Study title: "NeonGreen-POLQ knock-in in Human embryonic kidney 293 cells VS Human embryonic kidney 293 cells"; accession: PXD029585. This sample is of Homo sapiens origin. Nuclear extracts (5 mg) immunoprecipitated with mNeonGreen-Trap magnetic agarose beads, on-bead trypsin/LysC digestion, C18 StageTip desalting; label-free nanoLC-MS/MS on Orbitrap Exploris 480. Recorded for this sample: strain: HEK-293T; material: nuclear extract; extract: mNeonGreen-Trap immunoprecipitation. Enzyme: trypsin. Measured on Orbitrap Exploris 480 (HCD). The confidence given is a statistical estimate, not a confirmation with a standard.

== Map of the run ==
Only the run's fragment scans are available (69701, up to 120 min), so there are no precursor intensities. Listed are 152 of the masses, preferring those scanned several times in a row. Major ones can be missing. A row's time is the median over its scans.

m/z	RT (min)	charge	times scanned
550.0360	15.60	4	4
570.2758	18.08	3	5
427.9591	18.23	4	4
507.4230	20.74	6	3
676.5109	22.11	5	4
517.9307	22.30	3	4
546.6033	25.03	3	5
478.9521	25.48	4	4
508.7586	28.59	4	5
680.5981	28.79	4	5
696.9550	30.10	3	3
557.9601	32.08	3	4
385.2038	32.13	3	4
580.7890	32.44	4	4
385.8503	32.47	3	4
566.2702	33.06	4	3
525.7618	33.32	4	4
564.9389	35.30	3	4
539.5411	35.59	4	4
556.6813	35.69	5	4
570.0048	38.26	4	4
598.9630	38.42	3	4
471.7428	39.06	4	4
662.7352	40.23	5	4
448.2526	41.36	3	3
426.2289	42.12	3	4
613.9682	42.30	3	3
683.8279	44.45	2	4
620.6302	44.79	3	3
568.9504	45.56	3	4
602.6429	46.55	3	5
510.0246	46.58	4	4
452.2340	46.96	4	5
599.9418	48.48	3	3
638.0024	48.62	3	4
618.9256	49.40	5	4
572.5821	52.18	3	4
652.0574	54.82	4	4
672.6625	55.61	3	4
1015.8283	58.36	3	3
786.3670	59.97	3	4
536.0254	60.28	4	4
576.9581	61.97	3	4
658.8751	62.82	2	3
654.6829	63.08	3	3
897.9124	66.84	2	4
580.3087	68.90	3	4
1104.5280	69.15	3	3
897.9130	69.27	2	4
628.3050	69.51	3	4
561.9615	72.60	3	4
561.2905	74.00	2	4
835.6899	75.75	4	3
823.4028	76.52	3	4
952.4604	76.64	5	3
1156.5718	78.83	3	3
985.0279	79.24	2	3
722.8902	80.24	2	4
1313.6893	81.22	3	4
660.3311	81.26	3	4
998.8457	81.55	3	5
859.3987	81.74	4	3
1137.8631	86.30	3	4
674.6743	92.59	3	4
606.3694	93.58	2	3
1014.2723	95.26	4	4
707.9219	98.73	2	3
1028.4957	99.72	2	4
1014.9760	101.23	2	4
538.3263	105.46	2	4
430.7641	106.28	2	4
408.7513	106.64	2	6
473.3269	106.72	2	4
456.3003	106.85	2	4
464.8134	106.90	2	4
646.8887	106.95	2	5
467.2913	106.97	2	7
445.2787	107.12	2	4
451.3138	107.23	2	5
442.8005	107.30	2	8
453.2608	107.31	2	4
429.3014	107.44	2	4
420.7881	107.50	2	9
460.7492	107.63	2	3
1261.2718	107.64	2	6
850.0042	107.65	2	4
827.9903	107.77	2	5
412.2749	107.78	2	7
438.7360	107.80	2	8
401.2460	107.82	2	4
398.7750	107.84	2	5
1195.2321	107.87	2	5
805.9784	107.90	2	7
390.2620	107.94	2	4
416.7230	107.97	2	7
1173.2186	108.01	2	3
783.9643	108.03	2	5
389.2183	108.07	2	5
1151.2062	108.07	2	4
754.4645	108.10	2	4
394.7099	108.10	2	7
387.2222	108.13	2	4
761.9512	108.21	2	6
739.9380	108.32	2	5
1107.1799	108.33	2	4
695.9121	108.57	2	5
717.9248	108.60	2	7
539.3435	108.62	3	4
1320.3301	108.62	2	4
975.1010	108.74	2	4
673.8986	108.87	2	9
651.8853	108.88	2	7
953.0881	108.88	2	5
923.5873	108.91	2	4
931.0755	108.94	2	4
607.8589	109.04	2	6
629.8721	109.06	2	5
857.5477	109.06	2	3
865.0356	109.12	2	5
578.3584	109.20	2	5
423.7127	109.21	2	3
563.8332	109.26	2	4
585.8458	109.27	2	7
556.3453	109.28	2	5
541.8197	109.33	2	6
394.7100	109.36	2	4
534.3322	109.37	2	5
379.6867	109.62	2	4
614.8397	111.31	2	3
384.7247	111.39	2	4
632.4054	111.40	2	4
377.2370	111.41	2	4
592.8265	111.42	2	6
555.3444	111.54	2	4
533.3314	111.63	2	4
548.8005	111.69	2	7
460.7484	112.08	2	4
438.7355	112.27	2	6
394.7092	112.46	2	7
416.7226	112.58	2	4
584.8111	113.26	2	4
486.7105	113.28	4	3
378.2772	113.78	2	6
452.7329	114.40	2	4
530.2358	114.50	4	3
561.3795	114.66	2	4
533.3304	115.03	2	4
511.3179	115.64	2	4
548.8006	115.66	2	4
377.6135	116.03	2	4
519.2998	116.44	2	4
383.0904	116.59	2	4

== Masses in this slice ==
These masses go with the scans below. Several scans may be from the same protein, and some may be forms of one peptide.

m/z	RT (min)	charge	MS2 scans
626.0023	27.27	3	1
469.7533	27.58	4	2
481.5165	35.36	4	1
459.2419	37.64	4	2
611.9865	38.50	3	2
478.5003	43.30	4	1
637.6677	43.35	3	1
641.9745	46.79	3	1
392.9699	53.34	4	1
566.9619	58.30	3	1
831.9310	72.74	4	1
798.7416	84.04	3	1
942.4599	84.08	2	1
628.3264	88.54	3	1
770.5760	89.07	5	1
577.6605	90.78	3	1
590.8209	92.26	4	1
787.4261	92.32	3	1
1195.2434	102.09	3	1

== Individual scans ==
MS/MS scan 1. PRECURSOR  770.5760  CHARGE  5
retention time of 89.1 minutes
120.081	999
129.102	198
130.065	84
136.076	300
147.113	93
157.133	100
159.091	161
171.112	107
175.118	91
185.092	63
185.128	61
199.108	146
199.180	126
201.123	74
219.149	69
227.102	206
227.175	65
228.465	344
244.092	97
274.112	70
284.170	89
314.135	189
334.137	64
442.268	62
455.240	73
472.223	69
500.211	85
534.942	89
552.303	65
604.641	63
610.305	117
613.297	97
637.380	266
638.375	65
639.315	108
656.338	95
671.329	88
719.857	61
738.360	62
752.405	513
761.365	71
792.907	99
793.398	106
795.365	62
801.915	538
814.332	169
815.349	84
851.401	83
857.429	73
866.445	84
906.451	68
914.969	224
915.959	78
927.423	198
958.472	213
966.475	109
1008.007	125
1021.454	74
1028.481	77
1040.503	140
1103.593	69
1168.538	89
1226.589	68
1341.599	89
Best hit: ALGDLWSYDFFSGEFVVSPEPDTSVHTLDPQKHK
Assignment confidence: fairly confident, 90%
Could also be: none found
Ion assignments:
  147.113 y1
  284.170 y2
  637.380 y5
  752.405 y6
  1103.593 y9
  552.303 y9^2+
  801.915 y14^2+
  534.942 y14^3+
  866.445 y15^2+
  914.969 y16^2+
  610.305 y16^3+
  958.472 y17^2+
  639.315 y17^3+
  1008.007 y18^2+
  185.128 b2
  656.338 b6
  906.451 b8
  1021.454 b9
  1168.538 b10
  129.102 y1-H2O
  792.907 y14-H2O^2+
  793.398 y14-NH3^2+
  857.429 y15-H2O^2+
  157.133 a2
  171.112 internal LG
  185.092 internal SP
  199.108 internal PE-CO
  227.102 internal PE
  314.135 internal SPE
  334.137 internal GEF
  120.081 imm F
  136.076 imm Y
  159.091 imm W

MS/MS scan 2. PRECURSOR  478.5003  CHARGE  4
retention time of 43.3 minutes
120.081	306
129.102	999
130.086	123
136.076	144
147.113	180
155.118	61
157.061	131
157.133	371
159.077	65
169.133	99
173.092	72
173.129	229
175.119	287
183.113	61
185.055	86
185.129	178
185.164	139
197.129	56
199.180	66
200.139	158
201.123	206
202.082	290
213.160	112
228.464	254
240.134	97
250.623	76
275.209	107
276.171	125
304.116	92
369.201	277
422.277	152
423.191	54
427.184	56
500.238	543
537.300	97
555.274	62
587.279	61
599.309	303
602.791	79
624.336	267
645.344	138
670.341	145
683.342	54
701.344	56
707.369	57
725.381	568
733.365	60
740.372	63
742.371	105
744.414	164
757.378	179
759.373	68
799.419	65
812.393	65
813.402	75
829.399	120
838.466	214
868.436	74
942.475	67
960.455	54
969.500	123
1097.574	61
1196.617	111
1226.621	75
Best hit: ISNLEKEQMLTSDFKK
Assignment confidence: fairly confident, 90%
Could also be: none found
Ion assignments:
  147.113 y1
  275.209 y2
  422.277 y3
  537.300 y4
  624.336 y5
  725.381 y6
  838.466 y7
  969.500 y8
  1097.574 y9
  1226.621 y10
  742.371 y12^2+
  201.123 b2
  942.475 b8
  129.102 y1-H2O
  130.086 y1-NH3
  707.369 y6-H2O
  733.365 y12-H2O^2+
  183.113 b2-H2O
  173.129 a2
  304.116 internal TSD
  120.081 imm F

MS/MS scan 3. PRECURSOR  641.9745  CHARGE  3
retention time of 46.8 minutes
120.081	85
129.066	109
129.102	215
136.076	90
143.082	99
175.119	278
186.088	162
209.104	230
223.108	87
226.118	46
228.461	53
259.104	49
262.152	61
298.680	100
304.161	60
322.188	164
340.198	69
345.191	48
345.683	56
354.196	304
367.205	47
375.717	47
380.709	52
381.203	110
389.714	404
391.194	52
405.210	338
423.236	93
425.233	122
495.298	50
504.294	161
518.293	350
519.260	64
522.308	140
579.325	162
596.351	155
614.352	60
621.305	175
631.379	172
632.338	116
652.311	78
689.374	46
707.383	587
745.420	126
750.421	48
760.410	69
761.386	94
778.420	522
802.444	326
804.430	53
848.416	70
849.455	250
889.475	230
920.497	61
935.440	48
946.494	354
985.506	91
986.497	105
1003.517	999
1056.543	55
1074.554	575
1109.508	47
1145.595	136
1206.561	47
Best hit: KDVFMPPSSSSELQESR
Assignment confidence: fairly confident, 90%
Could also be: none found
Ion assignments:
  175.119 y1
  262.152 y2
  391.194 y3
  632.338 y5
  761.386 y6
  848.416 y7
  935.440 y8
  1109.508 y10
  1206.561 y11
  652.311 y12^2+
  621.305 b5
  226.118 b2-H2O
  120.081 imm F
Likely co-fragmented peptide: AHLTVGQAAAGGSGNLLTER [z=3] - b2 209.104, y2 304.161, b3 322.188, y3 405.210, b4 423.236, y4 518.293, b5 522.308, b6 579.325, y5 631.379, b7 707.383, y6 745.420, b8 778.420, y7 802.444, b9 849.455, y8 889.475, b10 920.497, y9 946.494, y10 1003.517, y11 1074.554, y12 1145.595

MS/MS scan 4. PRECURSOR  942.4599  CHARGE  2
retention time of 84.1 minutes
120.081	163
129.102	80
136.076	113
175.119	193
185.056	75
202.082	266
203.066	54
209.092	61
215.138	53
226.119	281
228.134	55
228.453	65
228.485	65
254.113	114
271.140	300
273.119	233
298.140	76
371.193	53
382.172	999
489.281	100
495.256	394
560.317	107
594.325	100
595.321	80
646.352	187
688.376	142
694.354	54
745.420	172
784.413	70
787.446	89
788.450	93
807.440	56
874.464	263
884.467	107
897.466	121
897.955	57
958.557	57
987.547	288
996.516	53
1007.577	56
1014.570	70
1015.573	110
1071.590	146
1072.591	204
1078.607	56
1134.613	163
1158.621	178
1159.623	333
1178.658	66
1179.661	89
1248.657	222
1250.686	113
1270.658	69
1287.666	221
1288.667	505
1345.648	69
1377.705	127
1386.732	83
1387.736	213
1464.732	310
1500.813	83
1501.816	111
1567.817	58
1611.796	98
Best hit: SNAFSENFLEVSAEIAR
Assignment confidence: confident, 99%
Could also be: none found
Ion assignments:
  175.119 y1
  646.352 y6
  745.420 y7
  874.464 y8
  987.547 y9
  1134.613 y10
  1248.657 y11
  1377.705 y12
  1464.732 y13
  1611.796 y14
  202.082 b2
  273.119 b3
  185.056 b2-NH3
  120.081 imm F

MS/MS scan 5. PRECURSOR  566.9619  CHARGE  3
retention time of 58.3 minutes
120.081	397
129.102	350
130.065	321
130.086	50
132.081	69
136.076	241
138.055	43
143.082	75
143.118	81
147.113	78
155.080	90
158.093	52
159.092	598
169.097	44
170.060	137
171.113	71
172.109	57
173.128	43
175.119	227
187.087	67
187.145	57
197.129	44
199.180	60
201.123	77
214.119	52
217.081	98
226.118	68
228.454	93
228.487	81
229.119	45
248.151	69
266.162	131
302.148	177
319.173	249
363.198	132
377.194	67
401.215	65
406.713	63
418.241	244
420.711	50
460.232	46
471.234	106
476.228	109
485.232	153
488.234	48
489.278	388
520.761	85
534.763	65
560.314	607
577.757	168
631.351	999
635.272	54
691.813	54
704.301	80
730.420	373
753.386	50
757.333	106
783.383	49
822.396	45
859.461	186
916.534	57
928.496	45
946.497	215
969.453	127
Best hit: HKPGFWSEVAAAVGSR
Assignment confidence: confident, 99%
Could also be: none found
Ion assignments:
  175.119 y1
  319.173 y3
  418.241 y4
  489.278 y5
  560.314 y6
  631.351 y7
  730.420 y8
  859.461 y9
  946.497 y10
  266.162 b2
  753.386 b6
  377.194 b6^2+
  420.711 b7^2+
  969.453 b8
  485.232 b8^2+
  534.763 b9^2+
  158.093 y1-NH3
  302.148 y3-NH3
  401.215 y4-NH3
  248.151 b2-H2O
  822.396 b7-H2O
  476.228 b8-H2O^2+
  143.082 internal AA
  143.118 internal VA-CO
  155.080 internal PG
  171.113 internal VA
  201.123 internal EV-CO
  214.119 internal AAA
  217.081 internal SE
  229.119 internal EV
  704.301 internal PGFWSE
  120.081 imm F
  159.092 imm W

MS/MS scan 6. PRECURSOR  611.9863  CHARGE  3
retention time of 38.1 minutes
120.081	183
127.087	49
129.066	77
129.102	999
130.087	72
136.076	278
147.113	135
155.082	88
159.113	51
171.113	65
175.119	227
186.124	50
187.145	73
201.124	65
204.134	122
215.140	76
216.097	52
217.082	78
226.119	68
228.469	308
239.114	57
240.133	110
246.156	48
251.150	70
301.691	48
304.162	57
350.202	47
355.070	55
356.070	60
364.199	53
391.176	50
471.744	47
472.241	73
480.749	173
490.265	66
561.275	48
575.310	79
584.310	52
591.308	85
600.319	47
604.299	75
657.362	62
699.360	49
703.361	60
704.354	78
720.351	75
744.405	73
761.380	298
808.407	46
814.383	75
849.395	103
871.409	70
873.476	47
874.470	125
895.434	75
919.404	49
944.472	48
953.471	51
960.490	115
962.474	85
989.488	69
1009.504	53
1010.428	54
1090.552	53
Best hit: RKTPFNTDLGENSGIGK
Assignment confidence: confident, 99%
Could also be: none found
Ion assignments:
  147.113 y1
  204.134 y2
  159.113 y3^2+
  575.310 y6
  704.354 y7
  761.380 y8
  874.470 y9
  989.488 y10
  960.490 b8
  480.749 b8^2+
  129.102 y1-H2O
  130.087 y1-NH3
  186.124 y2-H2O
  364.199 b6-NH3^2+
  471.744 b8-H2O^2+
  472.241 b8-NH3^2+
  120.081 imm F

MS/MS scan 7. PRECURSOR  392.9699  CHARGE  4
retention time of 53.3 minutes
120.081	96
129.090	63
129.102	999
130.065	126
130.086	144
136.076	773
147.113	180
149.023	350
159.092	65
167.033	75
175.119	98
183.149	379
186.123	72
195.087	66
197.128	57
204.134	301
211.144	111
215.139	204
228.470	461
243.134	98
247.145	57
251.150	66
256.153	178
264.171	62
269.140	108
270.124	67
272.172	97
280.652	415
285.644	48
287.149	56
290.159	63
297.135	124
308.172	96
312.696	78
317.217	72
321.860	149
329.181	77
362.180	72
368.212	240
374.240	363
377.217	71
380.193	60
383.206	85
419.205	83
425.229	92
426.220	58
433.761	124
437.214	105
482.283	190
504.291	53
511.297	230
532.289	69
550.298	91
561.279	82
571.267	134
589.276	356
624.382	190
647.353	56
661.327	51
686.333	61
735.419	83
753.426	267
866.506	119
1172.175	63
Best hit: QWKYPIELHGIGK
Assignment confidence: confident, 99%
Could also be: none found
Ion assignments:
  147.113 y1
  204.134 y2
  317.217 y3
  374.240 y4
  511.297 y5
  256.153 y5^2+
  624.382 y6
  312.696 y6^2+
  753.426 y7
  377.217 y7^2+
  866.506 y8
  433.761 y8^2+
  482.283 y9^2+
  321.860 y9^3+
  129.102 y1-H2O
  130.086 y1-NH3
  186.123 y2-H2O
  735.419 y7-H2O
  368.212 y7-H2O^2+
  297.135 b2-H2O
  425.229 b3-H2O
  589.276 b4-NH3
  686.333 b5-NH3
  287.149 a2
  183.149 internal PI-CO
  195.087 internal HG
  211.144 internal PI
  215.139 internal IE-CO
  243.134 internal IE
  251.150 internal LH
  308.172 internal LHG
  362.180 internal ELH-H2O
  380.193 internal ELH
  437.214 internal ELHG
  647.353 internal PIELHG
  136.076 imm Y
  159.092 imm W

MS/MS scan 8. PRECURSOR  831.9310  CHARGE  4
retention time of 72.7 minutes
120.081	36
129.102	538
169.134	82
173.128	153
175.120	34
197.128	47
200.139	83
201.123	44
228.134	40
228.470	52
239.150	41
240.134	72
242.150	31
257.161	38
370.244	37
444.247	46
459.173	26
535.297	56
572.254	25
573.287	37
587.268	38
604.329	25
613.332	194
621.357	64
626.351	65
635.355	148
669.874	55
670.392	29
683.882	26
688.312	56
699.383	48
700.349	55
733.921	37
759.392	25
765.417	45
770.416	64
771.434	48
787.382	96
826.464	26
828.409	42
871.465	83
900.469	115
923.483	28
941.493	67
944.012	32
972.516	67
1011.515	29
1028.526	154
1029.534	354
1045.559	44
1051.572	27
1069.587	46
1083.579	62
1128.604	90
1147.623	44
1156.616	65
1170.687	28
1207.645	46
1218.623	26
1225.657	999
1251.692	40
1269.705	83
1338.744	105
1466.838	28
Best hit: NIFQSTMLTEATTSNSSLDISAIKPNKDGLK
Assignment confidence: tentative, 60%
Could also be: none found
Ion assignments:
  771.434 y7
  1170.687 y11
  944.012 y18^2+
  941.493 y27^3+
  228.134 b2
  129.102 y1-H2O
  200.139 a2
  120.081 imm F
Likely co-fragmented peptide: SLKDEDVLQKLPVGTTATLYFR [z=3] - y1 175.120, b2 201.123, b4 444.247, b5 573.287, b6 688.312, y5 699.383, y6 770.416, b7 787.382, y7 871.465, b8 900.469, y8 972.516, b9 1028.526, y9 1029.534, y10 1128.604, b10 1156.616, y11 1225.657, b11 1269.705, y12 1338.744, y13 1466.838

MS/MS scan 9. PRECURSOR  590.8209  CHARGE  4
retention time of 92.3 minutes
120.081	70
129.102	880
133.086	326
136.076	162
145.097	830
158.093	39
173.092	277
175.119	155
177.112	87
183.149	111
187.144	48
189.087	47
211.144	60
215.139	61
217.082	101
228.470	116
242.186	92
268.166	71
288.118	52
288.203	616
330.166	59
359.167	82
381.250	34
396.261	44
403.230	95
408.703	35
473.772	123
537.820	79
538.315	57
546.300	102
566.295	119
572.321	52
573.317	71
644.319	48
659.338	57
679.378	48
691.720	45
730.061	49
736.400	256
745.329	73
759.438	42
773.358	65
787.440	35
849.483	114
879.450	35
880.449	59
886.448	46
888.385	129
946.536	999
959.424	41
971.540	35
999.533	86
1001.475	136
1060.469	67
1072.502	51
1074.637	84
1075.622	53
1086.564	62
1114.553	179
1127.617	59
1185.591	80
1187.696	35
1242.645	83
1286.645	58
Best hit: TADWRDVSELLKPLGLYDLR
Assignment confidence: confident, 99%
Could also be: none found
Ion assignments:
  175.119 y1
  288.203 y2
  403.230 y3
  566.295 y4
  679.378 y5
  736.400 y6
  849.483 y7
  946.536 y8
  473.772 y8^2+
  1074.637 y9
  537.820 y9^2+
  691.720 y17^3+
  730.061 y18^3+
  173.092 b2
  288.118 b3
  745.329 b6
  1060.469 b9
  1286.645 b11
  158.093 y1-NH3
  145.097 a2
  183.149 internal PL-CO
  189.087 internal SE-CO
  211.144 internal PL
  217.082 internal SE
  242.186 internal LK
  268.166 internal PLG
  330.166 internal SEL
  381.250 internal PLGL
  396.261 internal KPLG
  659.338 internal PLGLYD
  136.076 imm Y

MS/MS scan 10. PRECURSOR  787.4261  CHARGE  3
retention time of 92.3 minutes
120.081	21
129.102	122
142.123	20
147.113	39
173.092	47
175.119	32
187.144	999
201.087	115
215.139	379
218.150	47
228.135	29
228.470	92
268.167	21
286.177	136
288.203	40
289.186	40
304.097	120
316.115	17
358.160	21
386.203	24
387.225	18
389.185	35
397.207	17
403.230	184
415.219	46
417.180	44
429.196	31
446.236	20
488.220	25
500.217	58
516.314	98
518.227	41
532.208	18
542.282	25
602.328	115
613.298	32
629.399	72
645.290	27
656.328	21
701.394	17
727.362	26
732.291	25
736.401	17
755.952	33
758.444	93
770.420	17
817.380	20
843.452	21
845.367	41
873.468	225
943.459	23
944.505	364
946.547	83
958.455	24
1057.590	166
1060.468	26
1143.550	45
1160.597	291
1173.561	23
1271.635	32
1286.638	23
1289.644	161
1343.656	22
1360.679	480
The same neutral mass as scan 9, in a different charge state and at about the same time. Recurring here: that scan's b2, b9, b11, y1, y2, y3 and y6.
Best hit: TADWRDVSELLKPLGLYDLR
Assignment confidence: fairly confident, 90%
Could also be: none found
Ion assignments:
  175.119 y1
  288.203 y2
  403.230 y3
  736.401 y6
  173.092 b2
  1060.468 b9
  1173.561 b10
  1286.638 b11
  386.203 y3-NH3
Likely co-fragmented peptide: TIAECLADELINAAK [z=2] - y1 147.113, b2 215.139, y2 218.150, b3 286.177, y3 289.186, b4 415.219, y5 516.314, b5 518.227, y6 629.399, y7 758.444, b8 817.380, y8 873.468, y9 944.505, y10 1057.590, y11 1160.597, y12 1289.644, y13 1360.679

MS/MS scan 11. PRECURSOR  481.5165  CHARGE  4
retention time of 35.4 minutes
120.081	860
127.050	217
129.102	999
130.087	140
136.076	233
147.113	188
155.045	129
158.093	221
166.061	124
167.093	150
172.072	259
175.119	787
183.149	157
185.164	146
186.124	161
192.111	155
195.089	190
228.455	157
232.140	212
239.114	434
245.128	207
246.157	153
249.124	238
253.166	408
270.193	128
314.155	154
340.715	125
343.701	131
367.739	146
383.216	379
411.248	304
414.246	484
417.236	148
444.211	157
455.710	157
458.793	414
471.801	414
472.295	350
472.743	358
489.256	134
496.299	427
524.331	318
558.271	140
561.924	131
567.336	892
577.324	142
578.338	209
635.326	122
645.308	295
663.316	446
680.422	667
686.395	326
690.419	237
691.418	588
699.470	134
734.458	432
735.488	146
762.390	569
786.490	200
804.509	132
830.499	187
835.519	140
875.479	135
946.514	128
Best hit: GNFADKEPTKTPILHVR
Assignment confidence: fairly confident, 90%
Could also be: none found
Ion assignments:
  175.119 y1
  411.248 y3
  524.331 y4
  734.458 y6
  367.739 y6^2+
  835.519 y7
  172.072 b2
  158.093 y1-NH3
  155.045 b2-NH3
  120.081 imm F
Likely co-fragmented peptide: RFGQSSVLAIHAR [z=3] - y2 246.157, y3 383.216, b4 489.256, y4 496.299, y5 567.336, y6 680.422, b7 762.390, b8 875.479, b9 946.514

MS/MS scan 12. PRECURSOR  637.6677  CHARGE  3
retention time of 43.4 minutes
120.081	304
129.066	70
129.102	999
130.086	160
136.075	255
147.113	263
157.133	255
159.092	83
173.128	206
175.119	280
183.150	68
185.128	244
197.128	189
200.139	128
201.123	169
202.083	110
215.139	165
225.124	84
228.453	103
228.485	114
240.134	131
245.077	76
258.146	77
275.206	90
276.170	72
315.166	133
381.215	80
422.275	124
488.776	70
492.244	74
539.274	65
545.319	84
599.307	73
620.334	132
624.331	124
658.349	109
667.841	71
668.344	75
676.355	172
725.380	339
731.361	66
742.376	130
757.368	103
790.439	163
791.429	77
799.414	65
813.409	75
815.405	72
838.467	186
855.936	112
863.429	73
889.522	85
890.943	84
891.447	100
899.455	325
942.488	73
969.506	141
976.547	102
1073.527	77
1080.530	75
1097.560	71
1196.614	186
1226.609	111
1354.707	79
The same neutral mass as scan 2, at another charge and at about the same time. The peaks in common include scan 2's y3, y5, y6, y7, y8, y9, y10 and y12^2+.
Best hit: ISNLEKEQMLTSDFKK
Assignment confidence: confident, 99%
Could also be: none found
Ion assignments:
  147.113 y1
  275.206 y2
  422.275 y3
  624.331 y5
  725.380 y6
  838.467 y7
  969.506 y8
  1097.560 y9
  1226.609 y10
  1354.707 y11
  742.376 y12^2+
  855.936 y14^2+
  899.455 y15^2+
  201.123 b2
  315.166 b3
  942.488 b8
  1073.527 b9
  129.102 y1-H2O
  130.086 y1-NH3
  1080.530 y9-NH3
  890.943 y15-NH3^2+
  539.274 b5-H2O
  173.128 a2
  120.081 imm F
  891.447 y15-NH3^2+ iso1

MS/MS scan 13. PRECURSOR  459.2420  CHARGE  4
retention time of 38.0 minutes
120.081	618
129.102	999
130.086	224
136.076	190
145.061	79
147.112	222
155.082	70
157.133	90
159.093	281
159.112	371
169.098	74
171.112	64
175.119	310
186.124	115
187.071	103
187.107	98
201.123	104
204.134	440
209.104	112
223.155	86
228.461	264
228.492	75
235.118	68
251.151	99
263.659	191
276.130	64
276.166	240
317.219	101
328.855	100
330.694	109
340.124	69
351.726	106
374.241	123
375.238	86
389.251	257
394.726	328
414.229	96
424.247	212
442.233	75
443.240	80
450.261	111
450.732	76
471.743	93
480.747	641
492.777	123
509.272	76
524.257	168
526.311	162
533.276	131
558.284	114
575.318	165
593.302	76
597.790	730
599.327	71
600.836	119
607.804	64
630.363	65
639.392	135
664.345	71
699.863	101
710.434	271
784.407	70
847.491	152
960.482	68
Same neutral mass as scan 6, in a different charge state and at about the same time. The peaks in common include scan 6's b8, b8^2+, y1, y2, y3^2+ and y6.
Best hit: RKTPFNTDLGENSGIGK
Assignment confidence: fairly confident, 90%
Could also be: none found
Ion assignments:
  147.112 y1
  204.134 y2
  317.219 y3
  159.112 y3^2+
  374.241 y4
  575.318 y6
  630.363 b5
  960.482 b8
  480.747 b8^2+
  129.102 y1-H2O
  130.086 y1-NH3
  186.124 y2-H2O
  187.107 y2-NH3
  558.284 y6-NH3
  414.229 b7-H2O^2+
  471.743 b8-H2O^2+
  120.081 imm F

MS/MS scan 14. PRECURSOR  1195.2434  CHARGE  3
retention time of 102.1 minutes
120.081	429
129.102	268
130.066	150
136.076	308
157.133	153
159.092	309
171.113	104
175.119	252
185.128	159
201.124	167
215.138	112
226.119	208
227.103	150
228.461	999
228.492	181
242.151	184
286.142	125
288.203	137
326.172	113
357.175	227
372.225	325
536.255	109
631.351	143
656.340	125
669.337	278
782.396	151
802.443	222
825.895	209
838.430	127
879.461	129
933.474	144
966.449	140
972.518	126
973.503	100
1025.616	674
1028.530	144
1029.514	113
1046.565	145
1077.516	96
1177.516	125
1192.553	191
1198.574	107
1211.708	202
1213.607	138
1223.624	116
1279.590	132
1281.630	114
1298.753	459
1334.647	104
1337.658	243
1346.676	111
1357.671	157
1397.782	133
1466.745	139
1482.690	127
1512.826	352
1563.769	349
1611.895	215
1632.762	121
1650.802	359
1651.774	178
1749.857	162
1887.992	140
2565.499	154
Against scan 1, this peptide measures about 265.14 Da lighter. Recurring here: scan 1's b2 and b6. Shifted by that mass, divided by the ion's charge: scan 1's y14^2+ to 669.337 (y12^2+ here), y16^2+ to 782.396 (y14^2+ here), y17^2+ to 825.895 (y15^2+ here).
Best hit: ALGDLWSYDFFSGEFVVSPEPDTSVHTLDPQK
Assignment confidence: fairly confident, 90%
Could also be: none found
Ion assignments:
  372.225 y3
  838.430 y7
  1337.658 y12
  669.337 y12^2+
  1563.769 y14
  782.396 y14^2+
  1650.802 y15
  825.895 y15^2+
  1749.857 y16
  185.128 b2
  242.151 b3
  357.175 b4
  656.340 b6
  129.102 y1-H2O
  1632.762 y15-H2O
  157.133 a2
  286.142 internal LGD
  326.172 internal LDP
  120.081 imm F
  136.076 imm Y
  159.092 imm W
Likely co-fragmented peptide: GIAYVEFVDVSSVPLAIGLTGQR [z=2] - b2 171.113, y1 175.119, y6 631.351, b8 879.461, y10 1025.616, y12 1211.708

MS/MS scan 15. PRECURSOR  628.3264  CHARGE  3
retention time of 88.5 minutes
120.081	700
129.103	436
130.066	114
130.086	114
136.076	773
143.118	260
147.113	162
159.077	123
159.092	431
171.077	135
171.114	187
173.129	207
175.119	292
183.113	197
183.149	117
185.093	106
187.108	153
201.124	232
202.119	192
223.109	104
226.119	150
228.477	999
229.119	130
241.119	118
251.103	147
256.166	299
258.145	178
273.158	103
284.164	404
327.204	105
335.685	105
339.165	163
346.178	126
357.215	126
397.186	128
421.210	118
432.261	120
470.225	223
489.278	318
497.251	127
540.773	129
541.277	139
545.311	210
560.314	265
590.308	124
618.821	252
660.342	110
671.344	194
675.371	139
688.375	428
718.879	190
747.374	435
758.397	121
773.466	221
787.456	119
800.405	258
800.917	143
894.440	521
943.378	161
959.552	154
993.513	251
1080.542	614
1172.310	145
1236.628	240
Best hit: (+42.01)-AGLYSLGVSVFSDQGGRK
Assignment confidence: confident, 99%
Could also be: none found
Ion assignments:
  147.113 y1
  545.311 y5
  273.158 y5^2+
  660.342 y6
  747.374 y7
  894.440 y8
  993.513 y9
  497.251 y9^2+
  1080.542 y10
  540.773 y10^2+
  590.308 y11^2+
  1236.628 y12
  618.821 y12^2+
  675.371 y13^2+
  718.879 y14^2+
  800.405 y15^2+
  171.077 b2
  284.164 b3
  129.103 y1-H2O
  130.086 y1-NH3
  256.166 a3
  143.118 internal GL-CO
  171.114 internal GL
  173.129 internal SL-CO
  183.113 internal SL-H2O
  187.108 internal VS
  201.124 internal SL
  223.109 internal YS-CO
  251.103 internal YS
  258.145 internal SLG
  357.215 internal SLGV
  421.210 internal GLYS
  120.081 imm F
  136.076 imm Y
  541.277 y10^2+ iso1

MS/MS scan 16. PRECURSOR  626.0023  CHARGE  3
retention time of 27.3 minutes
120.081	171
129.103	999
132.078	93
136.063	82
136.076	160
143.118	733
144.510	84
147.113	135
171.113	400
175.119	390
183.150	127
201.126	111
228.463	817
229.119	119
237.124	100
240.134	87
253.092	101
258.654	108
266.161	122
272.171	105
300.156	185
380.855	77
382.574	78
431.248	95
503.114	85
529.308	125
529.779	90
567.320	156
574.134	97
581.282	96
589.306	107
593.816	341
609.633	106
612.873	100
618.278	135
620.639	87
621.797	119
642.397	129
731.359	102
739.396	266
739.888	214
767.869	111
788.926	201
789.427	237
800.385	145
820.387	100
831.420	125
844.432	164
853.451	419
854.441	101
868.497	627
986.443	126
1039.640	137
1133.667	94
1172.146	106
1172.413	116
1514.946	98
Best hit: AVEVTQDHKPELPKER
Assignment confidence: confident, 99%
Could also be: none found
Ion assignments:
  175.119 y1
  529.308 y4
  642.397 y5
  868.497 y7
  567.320 y9^2+
  739.396 y12^2+
  788.926 y13^2+
  853.451 y14^2+
  171.113 b2
  300.156 b3
  844.432 y14-H2O^2+
  143.118 a2
  789.427 y13^2+ iso1

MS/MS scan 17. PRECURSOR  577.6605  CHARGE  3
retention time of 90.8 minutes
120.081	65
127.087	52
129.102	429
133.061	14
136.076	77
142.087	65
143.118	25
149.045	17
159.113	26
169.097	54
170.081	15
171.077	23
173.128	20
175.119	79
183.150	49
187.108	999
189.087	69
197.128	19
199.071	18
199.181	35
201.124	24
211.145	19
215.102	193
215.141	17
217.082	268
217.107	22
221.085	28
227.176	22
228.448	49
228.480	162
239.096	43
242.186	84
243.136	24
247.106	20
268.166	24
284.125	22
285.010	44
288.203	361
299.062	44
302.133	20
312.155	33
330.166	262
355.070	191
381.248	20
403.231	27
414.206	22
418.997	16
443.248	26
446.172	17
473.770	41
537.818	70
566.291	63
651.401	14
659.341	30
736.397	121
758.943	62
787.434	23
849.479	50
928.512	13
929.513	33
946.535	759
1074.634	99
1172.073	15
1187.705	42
Compared with scan 9, this peptide measures about 629.29 Da lighter. Recurring here: scan 9's y3, y4, y6, y7, y8, y8^2+, y9 and y9^2+.
Best hit: DVSELLKPLGLYDLR
Assignment confidence: confident, 99%
Could also be: none found
Ion assignments:
  175.119 y1
  288.203 y2
  403.231 y3
  566.291 y4
  736.397 y6
  849.479 y7
  946.535 y8
  473.770 y8^2+
  1074.634 y9
  537.818 y9^2+
  1187.705 y10
  758.943 y13^2+
  215.102 b2
  302.133 b3
  928.512 y8-H2O
  929.513 y8-NH3
  284.125 b3-H2O
  187.108 a2
  183.150 internal PL-CO
  189.087 internal SE-CO
  199.071 internal SE-H2O
  199.181 internal LL-CO
  211.145 internal PL
  217.082 internal SE
  227.176 internal LL
  242.186 internal LK
  268.166 internal PLG
  312.155 internal SEL-H2O
  330.166 internal SEL
  381.248 internal PLGL
  443.248 internal SELL
  659.341 internal PLGLYD
  136.076 imm Y

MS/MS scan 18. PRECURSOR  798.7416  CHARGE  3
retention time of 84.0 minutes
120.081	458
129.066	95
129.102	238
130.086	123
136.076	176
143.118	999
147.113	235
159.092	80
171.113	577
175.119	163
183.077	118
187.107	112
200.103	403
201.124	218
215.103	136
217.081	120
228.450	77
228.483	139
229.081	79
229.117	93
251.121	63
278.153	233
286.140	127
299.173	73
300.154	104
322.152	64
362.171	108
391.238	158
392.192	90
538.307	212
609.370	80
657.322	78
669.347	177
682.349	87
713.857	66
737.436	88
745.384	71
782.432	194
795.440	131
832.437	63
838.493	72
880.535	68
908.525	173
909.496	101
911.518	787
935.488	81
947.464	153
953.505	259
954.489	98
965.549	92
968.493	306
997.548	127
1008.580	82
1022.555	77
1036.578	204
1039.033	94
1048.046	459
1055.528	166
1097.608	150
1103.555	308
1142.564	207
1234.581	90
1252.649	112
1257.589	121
Best hit: GLEPERIIGATDSSGELMFLMK
Assignment confidence: confident, 99%
Could also be: none found
Ion assignments:
  147.113 y1
  278.153 y2
  391.238 y3
  538.307 y4
  669.347 y5
  782.432 y6
  968.493 y8
  1055.528 y9
  1142.564 y10
  1257.589 y11
  1048.046 y19^2+
  171.113 b2
  300.154 b3
  682.349 b6
  795.440 b7
  908.525 b8
  965.549 b9
  1036.578 b10
  1252.649 b12
  713.857 b14^2+
  129.102 y1-H2O
  130.086 y1-NH3
  1039.033 y19-H2O^2+
  1103.555 y20-H2O^2+
  143.118 a2
  1008.580 a10
  129.066 internal GA
  217.081 internal TD
  609.370 internal PERII
  120.081 imm F

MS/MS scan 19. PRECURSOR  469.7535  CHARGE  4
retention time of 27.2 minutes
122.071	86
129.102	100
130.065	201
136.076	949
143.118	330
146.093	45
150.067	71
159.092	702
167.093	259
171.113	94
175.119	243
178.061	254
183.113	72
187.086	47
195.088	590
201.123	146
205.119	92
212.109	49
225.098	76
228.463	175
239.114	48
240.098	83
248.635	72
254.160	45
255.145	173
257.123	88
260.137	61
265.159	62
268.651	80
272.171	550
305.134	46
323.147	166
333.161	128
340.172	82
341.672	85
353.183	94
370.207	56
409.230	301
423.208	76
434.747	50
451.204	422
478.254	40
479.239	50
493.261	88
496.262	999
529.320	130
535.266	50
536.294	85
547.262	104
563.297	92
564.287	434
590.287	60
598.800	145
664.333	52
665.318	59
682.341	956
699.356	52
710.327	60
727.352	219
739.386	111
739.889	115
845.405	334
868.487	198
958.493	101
The same neutral mass as scan 16, in a different charge state and at about the same time. The peaks in common include scan 16's b2, y1, y4, y7 and y12^2+.
Best hit: AVEVTQDHKPELPKER
Assignment confidence: fairly confident, 90%
Could also be: none found
Ion assignments:
  175.119 y1
  529.320 y4
  265.159 y4^2+
  868.487 y7
  434.747 y7^2+
  739.386 y12^2+
  493.261 y12^3+
  171.113 b2
  143.118 a2
  739.889 y12^2+ iso1

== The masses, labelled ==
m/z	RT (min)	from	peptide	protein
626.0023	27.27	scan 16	AVEVTQDHKPELPKER	PPM1D
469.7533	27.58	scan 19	AVEVTQDHKPELPKER	PPM1D
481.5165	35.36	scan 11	GNFADKEPTKTPILHVR	FANCB
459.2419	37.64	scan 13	RKTPFNTDLGENSGIGK	MIS18BP1
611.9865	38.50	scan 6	RKTPFNTDLGENSGIGK	MIS18BP1
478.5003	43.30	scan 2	ISNLEKEQMLTSDFKK	MIS18BP1
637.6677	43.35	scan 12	ISNLEKEQMLTSDFKK	MIS18BP1
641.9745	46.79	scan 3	KDVFMPPSSSSELQESR	MBD4
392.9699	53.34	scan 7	QWKYPIELHGIGK	MBD4
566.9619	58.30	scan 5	HKPGFWSEVAAAVGSR	MIS18BP1
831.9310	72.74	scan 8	NIFQSTMLTEATTSNSSLDISAIKPNKDGLK (uncertain)	MIS18BP1, if the peptide is right
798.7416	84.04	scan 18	GLEPERIIGATDSSGELMFLMK	CBX1
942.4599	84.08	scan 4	SNAFSENFLEVSAEIAR	PPM1D
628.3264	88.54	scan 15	(+42.01)-AGLYSLGVSVFSDQGGRK	PPM1D
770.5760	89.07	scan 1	ALGDLWSYDFFSGEFVVSPEPDTSVHTLDPQKHK	PPM1D
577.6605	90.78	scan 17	DVSELLKPLGLYDLR	MBD4
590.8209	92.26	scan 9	TADWRDVSELLKPLGLYDLR	MBD4
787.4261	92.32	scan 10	TADWRDVSELLKPLGLYDLR	MBD4
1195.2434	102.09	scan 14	ALGDLWSYDFFSGEFVVSPEPDTSVHTLDPQK	PPM1D

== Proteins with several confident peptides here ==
- Scans 1, 4, 14, 15, 16 and 19: 5 peptides of Protein phosphatase 1D (PPM1D, O15297). These scans cover residues 2-19, 210-225, 274-307 and 442-458 of its 605 residues.
- Scans 2, 5, 6, 12 and 13: 3 peptides of Mis18-binding protein 1 (MIS18BP1, Q6P0N0). These scans cover residues 728-743, 898-913 and 1092-1108 of its 1132 residues. Scan 8 may belong here too.
- Scans 3, 7, 9, 10 and 17: 4 peptides of Methyl-CpG-binding domain protein 4 (MBD4, O95243). These scans cover residues 186-202, 493-512 and 527-539 of its 580 residues.